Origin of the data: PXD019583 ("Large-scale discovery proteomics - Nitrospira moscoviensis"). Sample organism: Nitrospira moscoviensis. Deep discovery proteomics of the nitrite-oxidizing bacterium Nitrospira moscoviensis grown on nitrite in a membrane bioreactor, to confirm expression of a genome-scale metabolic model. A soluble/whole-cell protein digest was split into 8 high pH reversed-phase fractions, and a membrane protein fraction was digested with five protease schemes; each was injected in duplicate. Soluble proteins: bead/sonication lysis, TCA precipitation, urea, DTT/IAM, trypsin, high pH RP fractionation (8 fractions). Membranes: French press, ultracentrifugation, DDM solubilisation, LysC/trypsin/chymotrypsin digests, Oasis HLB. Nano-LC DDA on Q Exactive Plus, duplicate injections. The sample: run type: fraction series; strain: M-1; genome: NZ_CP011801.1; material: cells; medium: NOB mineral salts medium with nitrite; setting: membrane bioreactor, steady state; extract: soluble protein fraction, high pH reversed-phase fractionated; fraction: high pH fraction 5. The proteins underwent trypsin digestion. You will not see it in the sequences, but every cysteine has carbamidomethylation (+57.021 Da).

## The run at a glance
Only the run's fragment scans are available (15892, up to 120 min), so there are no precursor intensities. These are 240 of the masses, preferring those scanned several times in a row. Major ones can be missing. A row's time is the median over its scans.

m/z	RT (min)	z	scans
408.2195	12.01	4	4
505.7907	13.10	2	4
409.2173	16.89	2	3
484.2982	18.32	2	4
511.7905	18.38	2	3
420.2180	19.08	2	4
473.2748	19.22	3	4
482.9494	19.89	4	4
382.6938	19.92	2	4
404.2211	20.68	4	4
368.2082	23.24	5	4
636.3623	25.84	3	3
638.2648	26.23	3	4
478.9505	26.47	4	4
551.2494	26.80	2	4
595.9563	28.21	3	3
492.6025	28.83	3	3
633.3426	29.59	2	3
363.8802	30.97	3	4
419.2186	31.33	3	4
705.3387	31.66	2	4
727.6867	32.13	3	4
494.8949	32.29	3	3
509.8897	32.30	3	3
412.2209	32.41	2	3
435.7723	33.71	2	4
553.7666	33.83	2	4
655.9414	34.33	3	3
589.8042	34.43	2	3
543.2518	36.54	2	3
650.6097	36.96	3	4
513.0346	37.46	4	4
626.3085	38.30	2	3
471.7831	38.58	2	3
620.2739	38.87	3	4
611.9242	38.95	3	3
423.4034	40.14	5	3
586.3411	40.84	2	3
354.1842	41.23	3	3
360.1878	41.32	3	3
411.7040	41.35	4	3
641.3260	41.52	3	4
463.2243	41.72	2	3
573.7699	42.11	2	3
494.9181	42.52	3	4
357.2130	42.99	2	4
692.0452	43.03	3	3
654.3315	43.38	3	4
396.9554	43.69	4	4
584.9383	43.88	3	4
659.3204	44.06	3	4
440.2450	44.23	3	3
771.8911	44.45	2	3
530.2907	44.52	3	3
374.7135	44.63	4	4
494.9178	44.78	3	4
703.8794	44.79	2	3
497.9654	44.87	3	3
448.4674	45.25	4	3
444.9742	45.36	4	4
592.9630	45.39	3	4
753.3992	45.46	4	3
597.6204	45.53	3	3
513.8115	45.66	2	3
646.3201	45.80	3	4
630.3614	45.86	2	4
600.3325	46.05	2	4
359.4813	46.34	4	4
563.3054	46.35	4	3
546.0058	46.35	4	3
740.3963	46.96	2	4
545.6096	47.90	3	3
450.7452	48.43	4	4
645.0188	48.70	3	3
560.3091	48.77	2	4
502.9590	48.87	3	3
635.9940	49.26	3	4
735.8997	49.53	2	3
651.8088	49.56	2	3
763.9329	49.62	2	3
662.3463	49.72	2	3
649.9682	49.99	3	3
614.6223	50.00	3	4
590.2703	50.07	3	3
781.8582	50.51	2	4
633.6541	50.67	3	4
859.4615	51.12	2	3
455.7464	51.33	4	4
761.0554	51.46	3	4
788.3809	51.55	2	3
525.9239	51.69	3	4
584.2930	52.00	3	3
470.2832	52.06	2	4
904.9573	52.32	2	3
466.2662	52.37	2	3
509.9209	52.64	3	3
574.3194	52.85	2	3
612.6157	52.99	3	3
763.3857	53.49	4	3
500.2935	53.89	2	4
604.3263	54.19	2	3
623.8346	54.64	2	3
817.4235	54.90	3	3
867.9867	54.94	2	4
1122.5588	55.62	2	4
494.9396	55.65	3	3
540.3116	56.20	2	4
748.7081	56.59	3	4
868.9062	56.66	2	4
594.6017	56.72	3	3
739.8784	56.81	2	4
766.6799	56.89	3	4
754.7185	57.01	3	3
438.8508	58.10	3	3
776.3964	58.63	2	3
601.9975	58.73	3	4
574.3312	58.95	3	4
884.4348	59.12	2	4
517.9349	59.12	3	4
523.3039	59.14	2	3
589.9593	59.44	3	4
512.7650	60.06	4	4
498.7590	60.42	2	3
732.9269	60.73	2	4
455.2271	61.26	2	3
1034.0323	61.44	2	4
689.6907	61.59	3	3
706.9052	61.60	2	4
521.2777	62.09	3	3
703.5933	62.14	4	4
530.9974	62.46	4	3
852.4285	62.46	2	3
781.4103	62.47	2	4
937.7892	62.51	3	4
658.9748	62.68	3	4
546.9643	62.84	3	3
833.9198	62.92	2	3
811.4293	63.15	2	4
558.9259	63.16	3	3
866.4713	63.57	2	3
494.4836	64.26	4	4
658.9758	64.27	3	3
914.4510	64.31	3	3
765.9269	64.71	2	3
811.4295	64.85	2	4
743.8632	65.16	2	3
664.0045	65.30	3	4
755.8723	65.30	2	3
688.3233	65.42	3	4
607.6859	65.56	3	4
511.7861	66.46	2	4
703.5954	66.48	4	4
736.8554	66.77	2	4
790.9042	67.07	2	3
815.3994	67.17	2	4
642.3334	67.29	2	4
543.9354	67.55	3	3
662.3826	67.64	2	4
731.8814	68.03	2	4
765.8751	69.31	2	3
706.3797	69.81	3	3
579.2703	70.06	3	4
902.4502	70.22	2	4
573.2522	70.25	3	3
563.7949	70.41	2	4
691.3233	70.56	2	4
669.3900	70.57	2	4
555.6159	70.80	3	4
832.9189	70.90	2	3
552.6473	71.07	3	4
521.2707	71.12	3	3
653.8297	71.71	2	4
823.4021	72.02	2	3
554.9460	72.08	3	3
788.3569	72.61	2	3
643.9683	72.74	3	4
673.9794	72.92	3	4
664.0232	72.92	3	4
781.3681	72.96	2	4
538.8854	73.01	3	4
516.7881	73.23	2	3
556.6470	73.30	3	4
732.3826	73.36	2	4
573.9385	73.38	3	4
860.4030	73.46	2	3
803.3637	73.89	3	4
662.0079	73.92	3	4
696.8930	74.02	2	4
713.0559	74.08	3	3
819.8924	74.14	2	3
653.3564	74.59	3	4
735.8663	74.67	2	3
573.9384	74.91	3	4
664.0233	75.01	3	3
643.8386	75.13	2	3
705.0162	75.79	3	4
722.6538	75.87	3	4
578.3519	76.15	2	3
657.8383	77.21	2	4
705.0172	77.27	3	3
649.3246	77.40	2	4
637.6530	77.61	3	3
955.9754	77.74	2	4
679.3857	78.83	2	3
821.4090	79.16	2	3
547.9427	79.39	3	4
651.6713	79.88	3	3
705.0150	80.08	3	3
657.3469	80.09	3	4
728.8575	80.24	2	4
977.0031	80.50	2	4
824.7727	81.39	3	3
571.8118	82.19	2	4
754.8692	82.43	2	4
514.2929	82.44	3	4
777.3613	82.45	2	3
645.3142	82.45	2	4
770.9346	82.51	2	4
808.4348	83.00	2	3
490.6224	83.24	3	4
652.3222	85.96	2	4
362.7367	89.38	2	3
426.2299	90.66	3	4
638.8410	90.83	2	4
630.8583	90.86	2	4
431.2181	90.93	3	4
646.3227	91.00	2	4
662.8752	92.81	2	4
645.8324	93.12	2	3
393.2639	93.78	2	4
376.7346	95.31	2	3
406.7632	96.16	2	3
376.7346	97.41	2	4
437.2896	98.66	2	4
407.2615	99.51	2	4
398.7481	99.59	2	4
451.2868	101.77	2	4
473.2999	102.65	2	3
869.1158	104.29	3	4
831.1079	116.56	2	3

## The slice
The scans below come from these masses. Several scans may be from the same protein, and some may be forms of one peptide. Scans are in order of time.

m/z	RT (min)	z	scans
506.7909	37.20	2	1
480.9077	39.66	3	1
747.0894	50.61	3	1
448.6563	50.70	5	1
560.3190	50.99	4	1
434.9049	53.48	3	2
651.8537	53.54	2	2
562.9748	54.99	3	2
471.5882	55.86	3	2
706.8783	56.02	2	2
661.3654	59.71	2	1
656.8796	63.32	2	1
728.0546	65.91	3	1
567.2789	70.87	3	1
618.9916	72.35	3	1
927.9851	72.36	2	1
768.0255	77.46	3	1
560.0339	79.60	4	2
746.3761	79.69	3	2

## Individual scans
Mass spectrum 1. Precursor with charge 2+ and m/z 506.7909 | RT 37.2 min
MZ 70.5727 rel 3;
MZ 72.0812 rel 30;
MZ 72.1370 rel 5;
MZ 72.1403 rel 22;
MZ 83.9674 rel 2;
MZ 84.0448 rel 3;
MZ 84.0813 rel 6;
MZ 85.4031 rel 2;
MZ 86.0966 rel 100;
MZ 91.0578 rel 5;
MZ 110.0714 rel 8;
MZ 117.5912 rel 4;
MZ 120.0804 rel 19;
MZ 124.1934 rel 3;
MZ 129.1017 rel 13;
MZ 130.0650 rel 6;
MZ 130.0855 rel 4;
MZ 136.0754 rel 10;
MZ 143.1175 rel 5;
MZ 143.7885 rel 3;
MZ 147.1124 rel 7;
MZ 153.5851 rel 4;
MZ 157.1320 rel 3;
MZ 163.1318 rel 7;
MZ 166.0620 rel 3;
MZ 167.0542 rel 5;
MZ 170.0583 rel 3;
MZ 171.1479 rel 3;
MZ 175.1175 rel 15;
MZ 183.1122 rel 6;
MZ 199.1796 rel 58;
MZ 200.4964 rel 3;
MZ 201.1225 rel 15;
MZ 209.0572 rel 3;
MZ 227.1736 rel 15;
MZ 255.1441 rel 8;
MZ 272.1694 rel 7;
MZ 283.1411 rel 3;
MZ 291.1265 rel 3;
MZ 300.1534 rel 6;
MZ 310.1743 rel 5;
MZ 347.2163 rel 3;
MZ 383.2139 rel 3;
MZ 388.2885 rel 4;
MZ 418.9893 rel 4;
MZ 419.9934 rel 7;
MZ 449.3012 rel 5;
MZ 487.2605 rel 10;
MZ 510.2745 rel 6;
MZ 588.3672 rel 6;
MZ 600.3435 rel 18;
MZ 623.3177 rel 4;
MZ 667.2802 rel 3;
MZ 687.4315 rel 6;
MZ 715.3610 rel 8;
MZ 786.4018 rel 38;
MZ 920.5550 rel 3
Suggested sequence: LIADLSQPR, probability 99%
What each peak is: {"y1+": 175.12, "y2+": 272.17, "y4+": 487.26, "y5+": 600.34, "y6+": 715.36, "y7+": 786.40, "b2+": 227.17, "y2-NH3+": 255.14, "a2+": 199.18, "LS-H2O internal": 183.11, "LS internal": 201.12, "IAD internal": 300.15, "Q-NH3 immonium": 84.04, "L/I immonium": 86.10}

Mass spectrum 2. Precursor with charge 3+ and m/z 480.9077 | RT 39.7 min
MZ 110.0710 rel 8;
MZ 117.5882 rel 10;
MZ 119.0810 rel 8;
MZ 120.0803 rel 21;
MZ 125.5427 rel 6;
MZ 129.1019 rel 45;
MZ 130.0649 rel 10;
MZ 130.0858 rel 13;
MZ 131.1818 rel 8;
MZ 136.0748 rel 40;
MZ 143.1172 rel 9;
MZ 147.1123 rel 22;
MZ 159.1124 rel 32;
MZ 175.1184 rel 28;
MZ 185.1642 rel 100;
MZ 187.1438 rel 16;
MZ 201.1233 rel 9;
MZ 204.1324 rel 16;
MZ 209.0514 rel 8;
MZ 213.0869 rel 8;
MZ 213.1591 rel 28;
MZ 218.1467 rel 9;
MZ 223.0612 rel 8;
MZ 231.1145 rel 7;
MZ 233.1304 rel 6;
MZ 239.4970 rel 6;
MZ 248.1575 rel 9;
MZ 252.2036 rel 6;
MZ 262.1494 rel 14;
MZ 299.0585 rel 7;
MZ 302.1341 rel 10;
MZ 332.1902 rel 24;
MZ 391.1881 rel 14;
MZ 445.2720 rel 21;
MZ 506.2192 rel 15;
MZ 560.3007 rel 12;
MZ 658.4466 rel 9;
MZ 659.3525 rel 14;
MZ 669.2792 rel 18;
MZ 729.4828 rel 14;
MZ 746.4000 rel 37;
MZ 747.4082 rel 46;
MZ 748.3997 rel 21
Suggested sequence: KLGMTQIYDESR, probability 99%
What each peak is: {"y1+": 175.12, "y2+": 262.15, "y3+": 391.19, "y4+": 506.22, "y5+": 669.28, "b6+": 659.35, "Y immonium": 136.07}
Probably mixed in: VLSVDLGAGK (2+, m/z 479.78): y1+ 147.11, y2+ 204.13, b2+ 213.16, y4+ 332.19, y5+ 445.27, y6+ 560.30, y8+ 746.40

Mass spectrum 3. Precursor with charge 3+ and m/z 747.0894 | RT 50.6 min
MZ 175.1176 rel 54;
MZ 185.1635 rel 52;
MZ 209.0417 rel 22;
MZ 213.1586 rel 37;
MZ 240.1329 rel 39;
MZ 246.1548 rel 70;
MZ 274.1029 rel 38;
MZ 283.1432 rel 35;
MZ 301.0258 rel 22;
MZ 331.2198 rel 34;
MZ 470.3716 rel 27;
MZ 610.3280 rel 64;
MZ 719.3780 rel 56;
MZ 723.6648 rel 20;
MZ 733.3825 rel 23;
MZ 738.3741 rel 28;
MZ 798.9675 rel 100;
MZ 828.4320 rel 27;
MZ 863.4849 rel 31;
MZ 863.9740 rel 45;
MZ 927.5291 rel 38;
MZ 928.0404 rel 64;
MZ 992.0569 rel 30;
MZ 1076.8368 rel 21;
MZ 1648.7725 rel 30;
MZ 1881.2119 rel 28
Suggested sequence: AALEKEPLKRPFDAVVVEAR as its M+1 isotope, probability 90%
What each peak is: {"y1+": 175.12, "y2+": 246.15, "y14++": 798.97, "y15++": 863.48, "y16++": 927.53, "y17++": 992.06}

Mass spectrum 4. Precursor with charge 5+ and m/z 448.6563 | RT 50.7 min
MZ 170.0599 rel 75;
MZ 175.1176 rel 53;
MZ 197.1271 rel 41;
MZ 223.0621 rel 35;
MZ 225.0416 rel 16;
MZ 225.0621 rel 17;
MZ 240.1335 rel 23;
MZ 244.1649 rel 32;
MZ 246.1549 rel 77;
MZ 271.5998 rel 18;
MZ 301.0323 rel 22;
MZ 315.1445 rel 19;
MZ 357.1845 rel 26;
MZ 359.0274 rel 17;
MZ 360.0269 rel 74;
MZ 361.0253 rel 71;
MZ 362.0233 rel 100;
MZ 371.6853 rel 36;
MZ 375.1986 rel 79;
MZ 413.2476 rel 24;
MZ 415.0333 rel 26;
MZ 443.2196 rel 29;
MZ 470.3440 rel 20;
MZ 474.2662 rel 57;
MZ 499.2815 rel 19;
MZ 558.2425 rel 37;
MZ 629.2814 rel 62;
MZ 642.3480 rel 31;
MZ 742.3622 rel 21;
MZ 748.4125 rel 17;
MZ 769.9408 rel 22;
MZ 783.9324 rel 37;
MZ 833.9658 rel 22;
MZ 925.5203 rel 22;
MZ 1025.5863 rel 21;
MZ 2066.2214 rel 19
Suggested sequence: AALEKEPLKRPFDAVVVEAR as its M+1 isotope, probability 90%
What each peak is: {"y1+": 175.12, "y2+": 246.15, "y3+": 375.20, "y4+": 474.27, "b6+": 642.35, "b13++": 748.41, "b13+++": 499.28, "b14++": 783.93, "y3-H2O+": 357.18}

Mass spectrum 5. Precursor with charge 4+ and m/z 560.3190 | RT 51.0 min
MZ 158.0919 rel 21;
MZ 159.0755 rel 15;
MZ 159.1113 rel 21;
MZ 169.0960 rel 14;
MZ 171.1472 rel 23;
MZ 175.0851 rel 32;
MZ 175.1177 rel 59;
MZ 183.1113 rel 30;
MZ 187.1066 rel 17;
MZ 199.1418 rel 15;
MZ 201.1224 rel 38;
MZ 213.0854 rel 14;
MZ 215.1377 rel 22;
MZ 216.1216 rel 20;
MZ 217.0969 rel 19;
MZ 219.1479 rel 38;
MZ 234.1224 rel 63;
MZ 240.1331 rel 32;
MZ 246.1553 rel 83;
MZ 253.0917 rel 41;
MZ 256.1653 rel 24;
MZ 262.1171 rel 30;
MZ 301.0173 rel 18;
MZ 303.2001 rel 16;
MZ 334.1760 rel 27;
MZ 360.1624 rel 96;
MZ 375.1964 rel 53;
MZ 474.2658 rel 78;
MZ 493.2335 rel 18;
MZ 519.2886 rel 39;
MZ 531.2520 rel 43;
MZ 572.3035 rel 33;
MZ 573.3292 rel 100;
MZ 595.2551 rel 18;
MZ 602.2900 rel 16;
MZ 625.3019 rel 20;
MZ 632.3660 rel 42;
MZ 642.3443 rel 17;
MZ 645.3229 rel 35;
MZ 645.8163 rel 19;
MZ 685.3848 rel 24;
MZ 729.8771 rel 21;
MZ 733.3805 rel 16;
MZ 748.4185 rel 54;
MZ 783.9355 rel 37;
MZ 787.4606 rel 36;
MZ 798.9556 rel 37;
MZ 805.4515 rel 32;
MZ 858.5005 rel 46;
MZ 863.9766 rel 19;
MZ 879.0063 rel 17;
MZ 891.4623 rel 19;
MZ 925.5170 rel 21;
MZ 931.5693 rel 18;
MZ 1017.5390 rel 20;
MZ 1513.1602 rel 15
Suggested sequence: AALEKEPLKRPFDAVVVEAR, probability 90%
What each peak is: {"y1+": 175.12, "y2+": 246.16, "y3+": 375.20, "y4+": 474.27, "y5+": 573.33, "y14++": 798.96, "b3+": 256.17, "b6+": 642.34, "b13++": 748.42, "b14++": 783.94, "y1-NH3+": 158.09, "y12-NH3++": 685.38}

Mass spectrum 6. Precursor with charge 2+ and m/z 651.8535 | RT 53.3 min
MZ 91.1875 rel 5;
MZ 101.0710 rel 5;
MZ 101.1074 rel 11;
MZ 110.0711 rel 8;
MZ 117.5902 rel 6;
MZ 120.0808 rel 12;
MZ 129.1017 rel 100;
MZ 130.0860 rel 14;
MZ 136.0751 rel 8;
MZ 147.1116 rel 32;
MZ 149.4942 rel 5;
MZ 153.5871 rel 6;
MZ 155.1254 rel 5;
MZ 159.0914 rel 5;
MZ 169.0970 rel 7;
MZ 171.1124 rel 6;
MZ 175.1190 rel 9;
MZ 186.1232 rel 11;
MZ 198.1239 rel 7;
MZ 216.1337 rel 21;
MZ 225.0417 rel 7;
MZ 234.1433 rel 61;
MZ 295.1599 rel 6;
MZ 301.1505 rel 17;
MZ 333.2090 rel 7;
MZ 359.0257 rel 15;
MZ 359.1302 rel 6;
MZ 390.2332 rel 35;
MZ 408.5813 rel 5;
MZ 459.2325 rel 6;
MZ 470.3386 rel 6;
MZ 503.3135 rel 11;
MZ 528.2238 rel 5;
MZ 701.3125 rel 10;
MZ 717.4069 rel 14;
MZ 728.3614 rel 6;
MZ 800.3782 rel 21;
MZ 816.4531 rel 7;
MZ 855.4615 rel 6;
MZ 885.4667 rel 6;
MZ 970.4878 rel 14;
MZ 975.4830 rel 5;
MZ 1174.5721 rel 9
Suggested sequence: KGDWVDVIGVSK, probability 99%
What each peak is: {"y1+": 147.11, "y2+": 234.14, "y3+": 333.21, "y4+": 390.23, "y5+": 503.31, "y7+": 717.41, "b2+": 186.12, "b3+": 301.15, "b6+": 701.31, "b7+": 800.38, "b9+": 970.49, "y1-H2O+": 129.10, "y1-NH3+": 130.09, "y2-H2O+": 216.13, "b2-NH3+": 169.10, "a1+": 101.11, "IG internal": 171.11, "GDW internal": 359.13, "W immonium": 159.09}

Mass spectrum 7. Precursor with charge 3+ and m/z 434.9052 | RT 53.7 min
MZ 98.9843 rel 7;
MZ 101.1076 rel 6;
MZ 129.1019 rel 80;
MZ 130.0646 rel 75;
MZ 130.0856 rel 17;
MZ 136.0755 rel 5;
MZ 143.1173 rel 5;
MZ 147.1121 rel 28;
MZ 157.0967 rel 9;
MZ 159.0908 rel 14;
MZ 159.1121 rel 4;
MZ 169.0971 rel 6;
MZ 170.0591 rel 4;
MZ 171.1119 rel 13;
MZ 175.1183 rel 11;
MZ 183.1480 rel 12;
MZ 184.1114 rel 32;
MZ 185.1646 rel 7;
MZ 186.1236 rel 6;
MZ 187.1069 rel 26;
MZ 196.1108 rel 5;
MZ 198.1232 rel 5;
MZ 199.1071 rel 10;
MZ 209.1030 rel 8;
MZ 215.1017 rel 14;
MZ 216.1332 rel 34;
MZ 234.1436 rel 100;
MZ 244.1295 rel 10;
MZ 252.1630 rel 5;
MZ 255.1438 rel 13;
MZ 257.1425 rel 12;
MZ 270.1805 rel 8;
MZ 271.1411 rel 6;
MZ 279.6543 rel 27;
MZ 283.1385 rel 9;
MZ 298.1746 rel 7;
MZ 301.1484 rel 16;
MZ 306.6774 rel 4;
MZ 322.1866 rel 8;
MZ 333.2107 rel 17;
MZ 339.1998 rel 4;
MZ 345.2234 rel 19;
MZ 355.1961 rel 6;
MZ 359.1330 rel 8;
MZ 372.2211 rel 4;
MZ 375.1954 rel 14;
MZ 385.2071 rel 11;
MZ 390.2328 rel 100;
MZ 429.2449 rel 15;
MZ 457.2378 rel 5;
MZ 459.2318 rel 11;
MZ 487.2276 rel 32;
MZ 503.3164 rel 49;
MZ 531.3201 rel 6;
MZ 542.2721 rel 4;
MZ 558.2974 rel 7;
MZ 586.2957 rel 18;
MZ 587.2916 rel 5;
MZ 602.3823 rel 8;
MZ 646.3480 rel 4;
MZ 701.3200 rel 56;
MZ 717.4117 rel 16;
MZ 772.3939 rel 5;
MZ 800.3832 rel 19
Same neutral mass as scan 6, at another charge and at about the same time. Recurring here: scan 6's b6+, b7+, y1+, y2+, y3+, y4+, y5+ and y7+.
Suggested sequence: KGDWVDVIGVSK, probability 99%
What each peak is: {"y1+": 147.11, "y2+": 234.14, "y3+": 333.21, "y4+": 390.23, "y5+": 503.32, "y5++": 252.16, "y6+": 602.38, "y7+": 717.41, "b2+": 186.12, "b3+": 301.15, "b4+": 487.23, "b5+": 586.30, "b6+": 701.32, "b7+": 800.38, "b8++": 457.24, "y1-H2O+": 129.10, "y1-NH3+": 130.09, "y2-H2O+": 216.13, "y4-H2O+": 372.22, "y4-NH3++": 187.11, "b2-NH3+": 169.10, "b3-H2O+": 283.14, "a1+": 101.11, "a4+": 459.23, "a5+": 558.30, "a7+": 772.39, "IG-CO internal": 143.12, "GV internal": 157.10, "IG internal": 171.11, "VD internal": 215.10, "GVS internal": 244.13, "VIG internal": 270.18, "GDW internal": 359.13, "DVIG internal": 385.21, "W immonium": 159.09}

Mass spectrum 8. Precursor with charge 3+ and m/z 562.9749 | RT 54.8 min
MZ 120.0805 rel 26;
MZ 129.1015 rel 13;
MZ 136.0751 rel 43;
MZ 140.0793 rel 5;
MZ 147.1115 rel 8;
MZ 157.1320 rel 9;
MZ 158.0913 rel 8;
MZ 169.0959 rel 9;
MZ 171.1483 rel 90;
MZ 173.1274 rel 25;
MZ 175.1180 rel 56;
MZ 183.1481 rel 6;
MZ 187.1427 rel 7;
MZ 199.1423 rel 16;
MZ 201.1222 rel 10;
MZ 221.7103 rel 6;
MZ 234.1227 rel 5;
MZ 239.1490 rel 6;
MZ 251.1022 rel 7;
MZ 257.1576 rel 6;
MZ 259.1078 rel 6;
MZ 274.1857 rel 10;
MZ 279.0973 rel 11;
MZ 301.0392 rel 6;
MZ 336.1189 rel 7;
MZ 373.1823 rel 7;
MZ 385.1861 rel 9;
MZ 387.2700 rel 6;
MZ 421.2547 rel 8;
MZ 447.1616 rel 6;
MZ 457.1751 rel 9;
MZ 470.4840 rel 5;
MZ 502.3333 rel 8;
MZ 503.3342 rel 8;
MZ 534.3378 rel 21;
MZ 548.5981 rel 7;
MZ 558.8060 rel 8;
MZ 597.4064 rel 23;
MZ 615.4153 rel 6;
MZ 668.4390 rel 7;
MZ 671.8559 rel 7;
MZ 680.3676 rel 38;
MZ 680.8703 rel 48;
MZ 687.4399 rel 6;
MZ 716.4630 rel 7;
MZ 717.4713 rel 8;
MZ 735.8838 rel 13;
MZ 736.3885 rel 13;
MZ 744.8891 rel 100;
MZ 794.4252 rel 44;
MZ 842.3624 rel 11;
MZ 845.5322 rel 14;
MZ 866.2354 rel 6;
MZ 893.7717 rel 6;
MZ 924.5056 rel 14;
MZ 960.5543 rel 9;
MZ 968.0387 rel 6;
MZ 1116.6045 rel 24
Suggested sequence: VVESRPEENLLFVR, probability 99%
What each peak is: {"y1+": 175.12, "y2+": 274.19, "y3+": 421.25, "y4+": 534.34, "y9+": 1116.60, "y9++": 558.81, "y11++": 680.37, "y12++": 744.89, "y13++": 794.43, "b2+": 199.14, "y1-NH3+": 158.09, "y2-NH3+": 257.16, "y11-NH3++": 671.86, "y12-H2O++": 735.88, "a2+": 171.15, "ESR internal": 373.18, "F immonium": 120.08, "y11++ isotope": 680.87, "y12-H2O++ isotope": 736.39}
Probably mixed in: YDGATILLTR (2+, m/z 561.81): b2+ 279.10, b3+ 336.12, y4+ 502.33, y5+ 615.42, y6+ 716.46

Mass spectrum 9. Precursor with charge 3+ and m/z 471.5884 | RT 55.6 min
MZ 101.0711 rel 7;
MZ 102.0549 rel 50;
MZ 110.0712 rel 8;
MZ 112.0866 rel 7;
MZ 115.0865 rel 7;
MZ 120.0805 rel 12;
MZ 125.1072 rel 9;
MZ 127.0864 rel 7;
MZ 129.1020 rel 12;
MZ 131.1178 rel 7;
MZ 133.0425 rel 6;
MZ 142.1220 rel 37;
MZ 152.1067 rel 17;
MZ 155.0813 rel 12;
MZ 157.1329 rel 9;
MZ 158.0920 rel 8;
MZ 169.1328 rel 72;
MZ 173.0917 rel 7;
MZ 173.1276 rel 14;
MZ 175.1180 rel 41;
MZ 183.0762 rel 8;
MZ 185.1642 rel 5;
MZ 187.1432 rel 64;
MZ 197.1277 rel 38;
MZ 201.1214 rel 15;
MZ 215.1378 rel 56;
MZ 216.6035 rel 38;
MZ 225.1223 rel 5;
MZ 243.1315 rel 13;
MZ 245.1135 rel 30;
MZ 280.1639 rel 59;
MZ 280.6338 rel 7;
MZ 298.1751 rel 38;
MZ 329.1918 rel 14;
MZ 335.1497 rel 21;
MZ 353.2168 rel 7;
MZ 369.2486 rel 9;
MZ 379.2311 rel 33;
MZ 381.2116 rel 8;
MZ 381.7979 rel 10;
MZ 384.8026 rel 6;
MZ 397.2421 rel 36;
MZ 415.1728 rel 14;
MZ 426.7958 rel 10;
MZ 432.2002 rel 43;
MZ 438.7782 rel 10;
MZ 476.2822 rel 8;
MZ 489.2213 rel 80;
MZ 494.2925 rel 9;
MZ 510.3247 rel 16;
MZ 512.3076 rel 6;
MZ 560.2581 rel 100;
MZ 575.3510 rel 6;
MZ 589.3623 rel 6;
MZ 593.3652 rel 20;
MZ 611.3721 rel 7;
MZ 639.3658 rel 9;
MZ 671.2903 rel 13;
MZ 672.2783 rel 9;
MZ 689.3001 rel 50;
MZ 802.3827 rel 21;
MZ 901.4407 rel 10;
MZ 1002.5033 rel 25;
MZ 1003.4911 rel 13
Suggested sequence: LTPVTVIEAGPCR, probability 99%
What each peak is: {"y1+": 175.12, "y2+": 335.15, "y3+": 432.20, "y3++": 216.60, "y4+": 489.22, "y4++": 245.11, "y5+": 560.26, "y5++": 280.63, "y6+": 689.30, "y7+": 802.38, "y9+": 1002.50, "b2+": 215.14, "b5+": 512.31, "b6+": 611.37, "y1-NH3+": 158.09, "y3-NH3+": 415.17, "y6-H2O+": 671.29, "y6-NH3+": 672.28, "b2-H2O+": 197.13, "b5-H2O+": 494.29, "b6-H2O+": 593.37, "a2+": 187.14, "GP-CO internal": 127.09, "GP internal": 155.08, "VT-CO internal": 173.13, "VT internal": 201.12, "IE-H2O internal": 225.12, "IE internal": 243.13, "TPV-H2O internal": 280.16, "TPV internal": 298.18, "PVTV internal": 397.24, "PVTVI internal": 510.32, "PVTVIE internal": 639.37, "E immonium": 102.05, "R-NH3 immonium": 112.09, "C(cam) immonium": 133.04}

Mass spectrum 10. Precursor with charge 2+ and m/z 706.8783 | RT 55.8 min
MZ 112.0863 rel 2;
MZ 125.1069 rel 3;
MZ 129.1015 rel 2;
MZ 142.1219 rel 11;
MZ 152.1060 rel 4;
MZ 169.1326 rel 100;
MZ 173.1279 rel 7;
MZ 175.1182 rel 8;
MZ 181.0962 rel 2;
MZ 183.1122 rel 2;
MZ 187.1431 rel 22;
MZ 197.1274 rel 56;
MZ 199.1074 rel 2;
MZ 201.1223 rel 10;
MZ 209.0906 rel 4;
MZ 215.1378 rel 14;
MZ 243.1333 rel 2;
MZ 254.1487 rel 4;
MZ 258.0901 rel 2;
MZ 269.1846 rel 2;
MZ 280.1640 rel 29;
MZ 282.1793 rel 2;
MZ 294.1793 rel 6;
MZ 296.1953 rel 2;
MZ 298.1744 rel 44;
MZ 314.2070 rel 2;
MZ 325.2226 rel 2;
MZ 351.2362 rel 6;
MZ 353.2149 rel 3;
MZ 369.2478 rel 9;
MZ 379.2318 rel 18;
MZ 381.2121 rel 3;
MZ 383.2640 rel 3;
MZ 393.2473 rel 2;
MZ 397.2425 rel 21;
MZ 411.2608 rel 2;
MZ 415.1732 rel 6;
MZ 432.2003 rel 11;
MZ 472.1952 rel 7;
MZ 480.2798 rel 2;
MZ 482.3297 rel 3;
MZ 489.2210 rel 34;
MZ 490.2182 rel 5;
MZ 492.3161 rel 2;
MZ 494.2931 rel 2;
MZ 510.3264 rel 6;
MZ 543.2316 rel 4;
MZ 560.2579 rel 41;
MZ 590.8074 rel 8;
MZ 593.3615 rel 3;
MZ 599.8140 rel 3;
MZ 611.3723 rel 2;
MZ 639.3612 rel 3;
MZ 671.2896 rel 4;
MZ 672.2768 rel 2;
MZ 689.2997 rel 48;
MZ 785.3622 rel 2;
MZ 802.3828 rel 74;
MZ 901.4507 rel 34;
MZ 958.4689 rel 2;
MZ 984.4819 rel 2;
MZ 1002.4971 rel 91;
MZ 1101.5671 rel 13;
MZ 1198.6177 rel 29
Same neutral mass as scan 9, at another charge and at about the same time. Recurring here: scan 9's b6+, y1+, y3+, y4+, y5+, y6+, y7+ and y9+.
Suggested sequence: LTPVTVIEAGPCR, probability 99%
What each peak is: {"y1+": 175.12, "y3+": 432.20, "y4+": 489.22, "y5+": 560.26, "y6+": 689.30, "y7+": 802.38, "y8+": 901.45, "y9+": 1002.50, "y10+": 1101.57, "y11+": 1198.62, "y11++": 599.81, "b2+": 215.14, "b4+": 411.26, "b6+": 611.37, "y3-NH3+": 415.17, "y4-NH3+": 472.20, "y5-NH3+": 543.23, "y6-H2O+": 671.29, "y6-NH3+": 672.28, "y7-NH3+": 785.36, "y9-H2O+": 984.48, "y11-H2O++": 590.81, "b2-H2O+": 197.13, "b3-H2O+": 294.18, "b4-H2O+": 393.25, "b5-H2O+": 494.29, "b6-H2O+": 593.36, "a2+": 187.14, "a4+": 383.26, "VT-CO internal": 173.13, "TP-H2O internal": 181.10, "VT-H2O internal": 183.11, "TP internal": 199.11, "VT internal": 201.12, "IE internal": 243.13, "PC internal": 258.09, "TPV-H2O internal": 280.16, "TVI-H2O internal": 296.20, "TPV internal": 298.17, "TVI internal": 314.21, "PVTV internal": 397.24, "PVTVI internal": 510.33, "R-NH3 immonium": 112.09}

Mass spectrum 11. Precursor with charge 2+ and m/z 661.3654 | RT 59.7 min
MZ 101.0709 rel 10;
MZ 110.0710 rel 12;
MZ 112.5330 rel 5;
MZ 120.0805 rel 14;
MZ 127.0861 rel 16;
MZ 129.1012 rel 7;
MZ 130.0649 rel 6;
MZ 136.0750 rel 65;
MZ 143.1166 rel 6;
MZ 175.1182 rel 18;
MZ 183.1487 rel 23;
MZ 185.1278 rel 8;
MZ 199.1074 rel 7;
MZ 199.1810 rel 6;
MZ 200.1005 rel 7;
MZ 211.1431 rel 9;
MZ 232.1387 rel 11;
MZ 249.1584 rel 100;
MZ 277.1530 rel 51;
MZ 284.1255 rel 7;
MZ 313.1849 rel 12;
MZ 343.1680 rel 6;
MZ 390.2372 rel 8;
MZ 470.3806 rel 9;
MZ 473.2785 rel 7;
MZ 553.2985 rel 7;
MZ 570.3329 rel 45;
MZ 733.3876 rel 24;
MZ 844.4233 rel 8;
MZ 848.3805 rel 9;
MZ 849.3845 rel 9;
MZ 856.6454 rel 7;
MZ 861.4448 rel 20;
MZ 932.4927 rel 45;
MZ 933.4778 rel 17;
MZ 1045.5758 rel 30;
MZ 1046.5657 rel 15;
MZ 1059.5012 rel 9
Suggested sequence: YILAQYPLQGR, probability 99%
What each peak is: {"y1+": 175.12, "y2+": 232.14, "y4+": 473.28, "y5+": 570.33, "y6+": 733.39, "y7+": 861.44, "y8+": 932.49, "y9+": 1045.58, "b2+": 277.15, "b3+": 390.24, "y3-NH3+": 343.17, "y5-NH3+": 553.30, "y7-NH3+": 844.42, "a2+": 249.16, "PL-CO internal": 183.15, "LA internal": 185.13, "AQ internal": 200.10, "PL internal": 211.14, "LAQ internal": 313.18, "Q immonium": 101.07, "Y immonium": 136.08}

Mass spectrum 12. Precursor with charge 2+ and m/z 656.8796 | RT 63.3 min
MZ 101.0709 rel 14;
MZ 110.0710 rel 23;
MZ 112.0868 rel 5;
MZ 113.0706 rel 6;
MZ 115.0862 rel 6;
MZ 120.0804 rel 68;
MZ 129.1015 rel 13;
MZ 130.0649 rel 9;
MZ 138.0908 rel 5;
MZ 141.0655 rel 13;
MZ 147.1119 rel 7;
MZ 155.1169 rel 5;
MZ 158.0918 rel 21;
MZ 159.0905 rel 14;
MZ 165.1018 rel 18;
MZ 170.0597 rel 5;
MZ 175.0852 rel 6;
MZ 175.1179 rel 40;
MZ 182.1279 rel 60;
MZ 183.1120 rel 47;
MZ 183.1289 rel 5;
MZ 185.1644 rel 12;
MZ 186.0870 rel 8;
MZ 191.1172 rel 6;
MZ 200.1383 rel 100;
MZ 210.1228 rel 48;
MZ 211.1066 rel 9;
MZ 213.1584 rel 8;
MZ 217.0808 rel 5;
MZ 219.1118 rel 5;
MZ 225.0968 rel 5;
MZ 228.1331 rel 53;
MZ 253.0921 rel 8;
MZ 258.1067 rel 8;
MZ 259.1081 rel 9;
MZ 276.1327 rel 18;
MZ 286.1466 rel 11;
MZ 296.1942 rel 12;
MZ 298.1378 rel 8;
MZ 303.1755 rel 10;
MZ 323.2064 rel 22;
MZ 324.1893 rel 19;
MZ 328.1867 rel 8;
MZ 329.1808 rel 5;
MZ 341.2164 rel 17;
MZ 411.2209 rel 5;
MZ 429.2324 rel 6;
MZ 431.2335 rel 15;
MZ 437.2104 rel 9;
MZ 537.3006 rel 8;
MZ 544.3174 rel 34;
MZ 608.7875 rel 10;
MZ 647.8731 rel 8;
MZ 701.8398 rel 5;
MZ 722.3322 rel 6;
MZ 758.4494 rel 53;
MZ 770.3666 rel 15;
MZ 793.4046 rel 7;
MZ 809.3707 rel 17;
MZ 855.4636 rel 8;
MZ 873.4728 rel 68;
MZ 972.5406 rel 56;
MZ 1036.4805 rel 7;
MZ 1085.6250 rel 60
Suggested sequence: QVIVDTILQQR, probability 99%
What each peak is: {"y1+": 175.12, "y2+": 303.18, "y3+": 431.23, "y4+": 544.32, "y6+": 758.45, "y7+": 873.47, "y8+": 972.54, "y9+": 1085.63, "b2+": 228.13, "b3+": 341.22, "y1-NH3+": 158.09, "y2-NH3+": 286.15, "y7-H2O+": 855.46, "b2-H2O+": 210.12, "b2-NH3+": 211.11, "b3-H2O+": 323.21, "b3-NH3+": 324.19, "b5-H2O+": 537.30, "a1+": 101.07, "a2+": 200.14, "parent-H2O++": 647.87, "VI-CO internal": 185.16, "VI internal": 213.16, "DT internal": 217.08, "IVD internal": 328.19, "IVDT internal": 429.23, "R-NH3 immonium": 112.09}

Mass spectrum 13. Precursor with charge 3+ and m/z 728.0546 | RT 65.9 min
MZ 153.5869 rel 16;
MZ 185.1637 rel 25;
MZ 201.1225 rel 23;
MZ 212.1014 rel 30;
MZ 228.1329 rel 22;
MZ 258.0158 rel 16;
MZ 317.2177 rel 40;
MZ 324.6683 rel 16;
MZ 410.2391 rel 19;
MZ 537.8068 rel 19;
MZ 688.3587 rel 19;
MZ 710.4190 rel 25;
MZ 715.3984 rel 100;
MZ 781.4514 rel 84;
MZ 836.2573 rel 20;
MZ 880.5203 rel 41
Suggested sequence: ASALKPAAAVLNMNDPSVDGLK, probability 60%
What each peak is: {"y3+": 317.22, "y7+": 715.40, "b8+": 710.42, "b9+": 781.45, "b10+": 880.52, "b3-H2O+": 212.10, "LN internal": 228.13, "PAAAV internal": 410.24}

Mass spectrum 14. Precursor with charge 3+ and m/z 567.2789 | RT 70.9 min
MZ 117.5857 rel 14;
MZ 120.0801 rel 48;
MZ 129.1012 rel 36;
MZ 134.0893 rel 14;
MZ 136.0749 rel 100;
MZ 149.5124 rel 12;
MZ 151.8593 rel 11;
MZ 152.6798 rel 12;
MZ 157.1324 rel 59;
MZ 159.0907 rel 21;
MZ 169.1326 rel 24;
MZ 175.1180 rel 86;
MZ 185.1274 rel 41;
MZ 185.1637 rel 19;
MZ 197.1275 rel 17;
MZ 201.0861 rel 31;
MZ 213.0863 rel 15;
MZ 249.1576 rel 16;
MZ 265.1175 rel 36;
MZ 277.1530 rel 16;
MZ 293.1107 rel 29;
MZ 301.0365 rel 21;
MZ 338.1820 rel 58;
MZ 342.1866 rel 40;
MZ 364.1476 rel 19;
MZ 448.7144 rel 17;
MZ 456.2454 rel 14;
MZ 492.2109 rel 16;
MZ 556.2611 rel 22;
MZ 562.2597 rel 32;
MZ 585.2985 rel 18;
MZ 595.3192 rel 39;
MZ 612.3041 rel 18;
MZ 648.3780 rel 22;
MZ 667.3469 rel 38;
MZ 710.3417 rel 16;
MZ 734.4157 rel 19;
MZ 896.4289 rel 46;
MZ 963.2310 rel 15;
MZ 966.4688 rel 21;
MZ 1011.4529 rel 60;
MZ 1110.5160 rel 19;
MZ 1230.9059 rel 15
Suggested sequence: IAEYLVDWDKEYR, probability 99%
What each peak is: {"y1+": 175.12, "y2+": 338.18, "y4+": 595.32, "y5+": 710.34, "y6+": 896.43, "y6++": 448.71, "y7+": 1011.45, "y8+": 1110.52, "y9++": 612.30, "b2+": 185.13, "a2+": 157.13, "AE internal": 201.09, "YL-CO internal": 249.16, "EY-CO internal": 265.12, "YL internal": 277.15, "EY internal": 293.11, "AEY internal": 364.15, "Y immonium": 136.07, "W immonium": 159.09}

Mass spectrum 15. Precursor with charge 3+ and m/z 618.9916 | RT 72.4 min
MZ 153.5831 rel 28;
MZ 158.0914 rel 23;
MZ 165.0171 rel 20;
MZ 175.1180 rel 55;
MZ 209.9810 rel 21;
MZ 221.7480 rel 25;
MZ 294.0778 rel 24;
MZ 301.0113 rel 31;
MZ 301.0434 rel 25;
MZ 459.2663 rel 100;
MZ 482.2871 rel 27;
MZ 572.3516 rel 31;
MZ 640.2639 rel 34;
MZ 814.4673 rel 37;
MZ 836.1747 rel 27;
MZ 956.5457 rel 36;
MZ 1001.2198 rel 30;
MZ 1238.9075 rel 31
Suggested sequence: ETQGNQIQAAELLGLNR, probability 90%
What each peak is: {"y1+": 175.12, "y4+": 459.27, "y5+": 572.35, "y7+": 814.47, "y9+": 956.55, "y1-NH3+": 158.09, "b6-H2O+": 640.26}

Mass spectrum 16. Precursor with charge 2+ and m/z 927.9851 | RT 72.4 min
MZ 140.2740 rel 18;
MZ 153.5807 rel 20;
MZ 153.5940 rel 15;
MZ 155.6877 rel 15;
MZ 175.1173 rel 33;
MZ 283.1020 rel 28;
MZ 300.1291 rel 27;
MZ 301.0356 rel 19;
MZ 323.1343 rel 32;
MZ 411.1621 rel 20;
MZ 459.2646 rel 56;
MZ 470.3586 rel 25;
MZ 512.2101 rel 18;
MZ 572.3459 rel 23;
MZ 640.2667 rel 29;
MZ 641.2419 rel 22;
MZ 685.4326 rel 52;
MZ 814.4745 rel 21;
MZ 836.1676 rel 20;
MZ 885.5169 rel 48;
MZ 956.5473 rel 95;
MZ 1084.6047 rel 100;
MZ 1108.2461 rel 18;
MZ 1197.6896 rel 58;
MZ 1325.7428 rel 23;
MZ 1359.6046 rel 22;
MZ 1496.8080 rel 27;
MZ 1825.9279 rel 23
The same neutral mass as scan 15, in a different charge state and at about the same time. Recurring here: scan 15's y1+, y4+, y5+, y7+ and y9+.
Suggested sequence: ETQGNQIQAAELLGLNR, probability 99%
What each peak is: {"y1+": 175.12, "y4+": 459.26, "y5+": 572.35, "y6+": 685.43, "y7+": 814.47, "y8+": 885.52, "y9+": 956.55, "y10+": 1084.60, "y11+": 1197.69, "y12+": 1325.74, "y14+": 1496.81, "b5-H2O+": 512.21, "b6-H2O+": 640.27, "QGN internal": 300.13}

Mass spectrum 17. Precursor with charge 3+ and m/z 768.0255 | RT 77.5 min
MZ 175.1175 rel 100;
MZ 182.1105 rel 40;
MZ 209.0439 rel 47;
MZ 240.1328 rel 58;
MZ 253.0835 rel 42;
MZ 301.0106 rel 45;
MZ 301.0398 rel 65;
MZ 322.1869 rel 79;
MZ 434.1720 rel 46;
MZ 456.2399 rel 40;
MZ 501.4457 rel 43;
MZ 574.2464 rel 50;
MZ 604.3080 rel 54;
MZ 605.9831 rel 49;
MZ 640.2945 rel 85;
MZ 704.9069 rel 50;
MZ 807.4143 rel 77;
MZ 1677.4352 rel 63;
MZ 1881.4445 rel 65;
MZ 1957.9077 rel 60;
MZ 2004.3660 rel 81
Suggested sequence: not identified

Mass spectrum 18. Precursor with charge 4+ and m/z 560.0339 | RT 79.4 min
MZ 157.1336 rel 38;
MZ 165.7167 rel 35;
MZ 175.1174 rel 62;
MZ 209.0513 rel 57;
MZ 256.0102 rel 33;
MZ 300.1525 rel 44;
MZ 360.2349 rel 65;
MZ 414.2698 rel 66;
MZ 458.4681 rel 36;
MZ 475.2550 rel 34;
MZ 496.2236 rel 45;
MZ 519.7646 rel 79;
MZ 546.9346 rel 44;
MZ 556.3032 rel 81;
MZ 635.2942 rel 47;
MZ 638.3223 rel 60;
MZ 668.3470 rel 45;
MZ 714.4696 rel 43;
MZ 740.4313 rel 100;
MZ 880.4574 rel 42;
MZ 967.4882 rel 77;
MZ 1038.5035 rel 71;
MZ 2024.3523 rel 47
Suggested sequence: AGKDIALALDCAASELYDKGR, probability 99%
What each peak is: {"y1+": 175.12, "y3+": 360.23, "y4+": 475.26, "y5+": 638.32, "y7+": 880.46, "y8+": 967.49, "y9+": 1038.50, "y9++": 519.76, "y11++": 635.29, "b6+": 556.30, "b8+": 740.43, "DIA internal": 300.15}

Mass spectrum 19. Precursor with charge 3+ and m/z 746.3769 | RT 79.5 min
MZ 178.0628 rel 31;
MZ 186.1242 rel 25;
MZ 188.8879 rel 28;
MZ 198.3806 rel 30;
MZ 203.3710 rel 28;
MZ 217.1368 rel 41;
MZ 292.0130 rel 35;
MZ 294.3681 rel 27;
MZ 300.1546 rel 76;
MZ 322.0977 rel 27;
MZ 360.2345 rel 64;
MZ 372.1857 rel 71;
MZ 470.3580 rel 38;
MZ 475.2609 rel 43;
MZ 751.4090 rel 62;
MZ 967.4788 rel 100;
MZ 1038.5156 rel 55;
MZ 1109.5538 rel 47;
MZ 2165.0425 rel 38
The same neutral mass as scan 18, in a different charge state and at about the same time. Recurring here: scan 18's y3+, y4+, y8+ and y9+.
Suggested sequence: AGKDIALALDCAASELYDKGR, probability 90%
What each peak is: {"y3+": 360.23, "y4+": 475.26, "y6+": 751.41, "y8+": 967.48, "y9+": 1038.52, "y10+": 1109.55, "b4+": 372.19, "GK internal": 186.12, "DIA internal": 300.15}

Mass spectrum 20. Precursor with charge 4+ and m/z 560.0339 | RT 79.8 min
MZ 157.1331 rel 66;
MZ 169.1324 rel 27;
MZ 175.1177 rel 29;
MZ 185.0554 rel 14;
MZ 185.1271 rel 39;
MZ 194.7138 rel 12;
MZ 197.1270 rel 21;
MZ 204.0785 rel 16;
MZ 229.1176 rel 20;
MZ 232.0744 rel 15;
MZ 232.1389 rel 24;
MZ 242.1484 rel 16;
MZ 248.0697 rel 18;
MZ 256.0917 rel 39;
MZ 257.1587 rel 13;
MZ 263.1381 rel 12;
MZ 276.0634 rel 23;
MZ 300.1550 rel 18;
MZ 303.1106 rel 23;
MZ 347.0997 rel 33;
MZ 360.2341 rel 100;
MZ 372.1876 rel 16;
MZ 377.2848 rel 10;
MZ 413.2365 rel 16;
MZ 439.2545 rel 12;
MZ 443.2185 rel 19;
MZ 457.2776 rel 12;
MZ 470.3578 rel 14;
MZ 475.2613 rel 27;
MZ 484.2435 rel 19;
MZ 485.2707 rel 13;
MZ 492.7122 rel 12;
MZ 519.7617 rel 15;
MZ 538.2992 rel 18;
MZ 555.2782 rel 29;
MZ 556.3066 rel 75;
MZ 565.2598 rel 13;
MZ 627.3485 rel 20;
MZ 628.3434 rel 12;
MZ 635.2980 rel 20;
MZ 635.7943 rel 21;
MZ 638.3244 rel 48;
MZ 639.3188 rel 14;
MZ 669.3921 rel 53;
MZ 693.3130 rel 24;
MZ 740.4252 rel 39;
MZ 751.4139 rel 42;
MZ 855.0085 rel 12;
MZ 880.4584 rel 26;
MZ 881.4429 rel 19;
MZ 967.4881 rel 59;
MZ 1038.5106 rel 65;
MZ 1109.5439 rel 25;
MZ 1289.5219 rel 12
Same precursor as scan 18 and at about the same time. The peaks in common include that scan's y3+, y4+, y5+, y7+, y8+, y9+, y9++ and y11++.
Suggested sequence: AGKDIALALDCAASELYDKGR, probability 99%
What each peak is: {"y1+": 175.12, "y2+": 232.14, "y3+": 360.23, "y4+": 475.26, "y5+": 638.32, "y6+": 751.41, "y7+": 880.46, "y8+": 967.49, "y8++": 484.24, "y9+": 1038.51, "y9++": 519.76, "y10+": 1109.54, "y10++": 555.28, "y11++": 635.30, "b3+": 257.16, "b4+": 372.19, "b5+": 485.27, "b6+": 556.31, "b7+": 669.39, "b8+": 740.43, "b6-H2O+": 538.30, "a5+": 457.28, "IA-CO internal": 157.13, "IA internal": 185.13, "CA-CO internal": 204.08, "DI internal": 229.12, "CA internal": 232.07, "DC-CO internal": 248.07, "DC internal": 276.06, "DIA internal": 300.16, "CAA internal": 303.11, "DCA internal": 347.10, "DIAL internal": 413.24, "y11++ isotope": 635.79}

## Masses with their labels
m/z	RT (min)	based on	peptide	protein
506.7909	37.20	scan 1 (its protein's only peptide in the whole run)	LIADLSQPR	Putative Oxidoreductase with FAD/NAD(P)-binding domain (A0A0K2GBY1) (rests on one peptide)
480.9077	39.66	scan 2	KLGMTQIYDESR	rplC
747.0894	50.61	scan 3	AALEKEPLKRPFDAVVVEAR as its M+1 isotope	DNA binding HTH domain-containing protein (A0A0K2G7C4)
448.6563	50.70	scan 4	AALEKEPLKRPFDAVVVEAR as its M+1 isotope	DNA binding HTH domain-containing protein (A0A0K2G7C4)
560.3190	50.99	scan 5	AALEKEPLKRPFDAVVVEAR	DNA binding HTH domain-containing protein (A0A0K2G7C4)
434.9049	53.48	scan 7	KGDWVDVIGVSK	rplC
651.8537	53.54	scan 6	KGDWVDVIGVSK	rplC
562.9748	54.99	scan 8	VVESRPEENLLFVR	rplC
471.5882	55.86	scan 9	LTPVTVIEAGPCR	rplC
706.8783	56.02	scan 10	LTPVTVIEAGPCR	rplC
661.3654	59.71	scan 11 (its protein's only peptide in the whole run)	YILAQYPLQGR	Mercuric transport protein MerT (A0A0K2GBM5) (rests on one peptide)
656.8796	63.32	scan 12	QVIVDTILQQR	Phosphodiesterase/alkaline phosphatase D (A0A0K2G8U6)
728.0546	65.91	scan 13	ASALKPAAAVLNMNDPSVDGLK (uncertain)	Response regulatory domain-containing protein (A0A0K2G929), if the peptide is right
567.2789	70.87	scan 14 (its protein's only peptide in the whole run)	IAEYLVDWDKEYR	truB (rests on one peptide)
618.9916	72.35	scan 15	ETQGNQIQAAELLGLNR	DNA binding HTH domain-containing protein (A0A0K2G7C4)
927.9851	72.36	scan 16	ETQGNQIQAAELLGLNR	DNA binding HTH domain-containing protein (A0A0K2G7C4)
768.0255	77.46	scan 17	unknown	-
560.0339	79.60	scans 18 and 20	AGKDIALALDCAASELYDKGR	eno
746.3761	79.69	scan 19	AGKDIALALDCAASELYDKGR	eno

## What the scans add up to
- Scans 2, 6, 7, 8, 9 and 10: 4 peptides of Large ribosomal subunit protein uL3 (rplC, A0A0K2G9U3). These scans cover residues 9-33, 101-112 and 174-187 of its 206 residues.
- Scans 3, 4, 5, 15 and 16: 2 peptides of DNA binding HTH domain-containing protein (NITMOv2_0331, A0A0K2G7C4). These scans cover residues 39-58 and 155-171 of its 196 residues.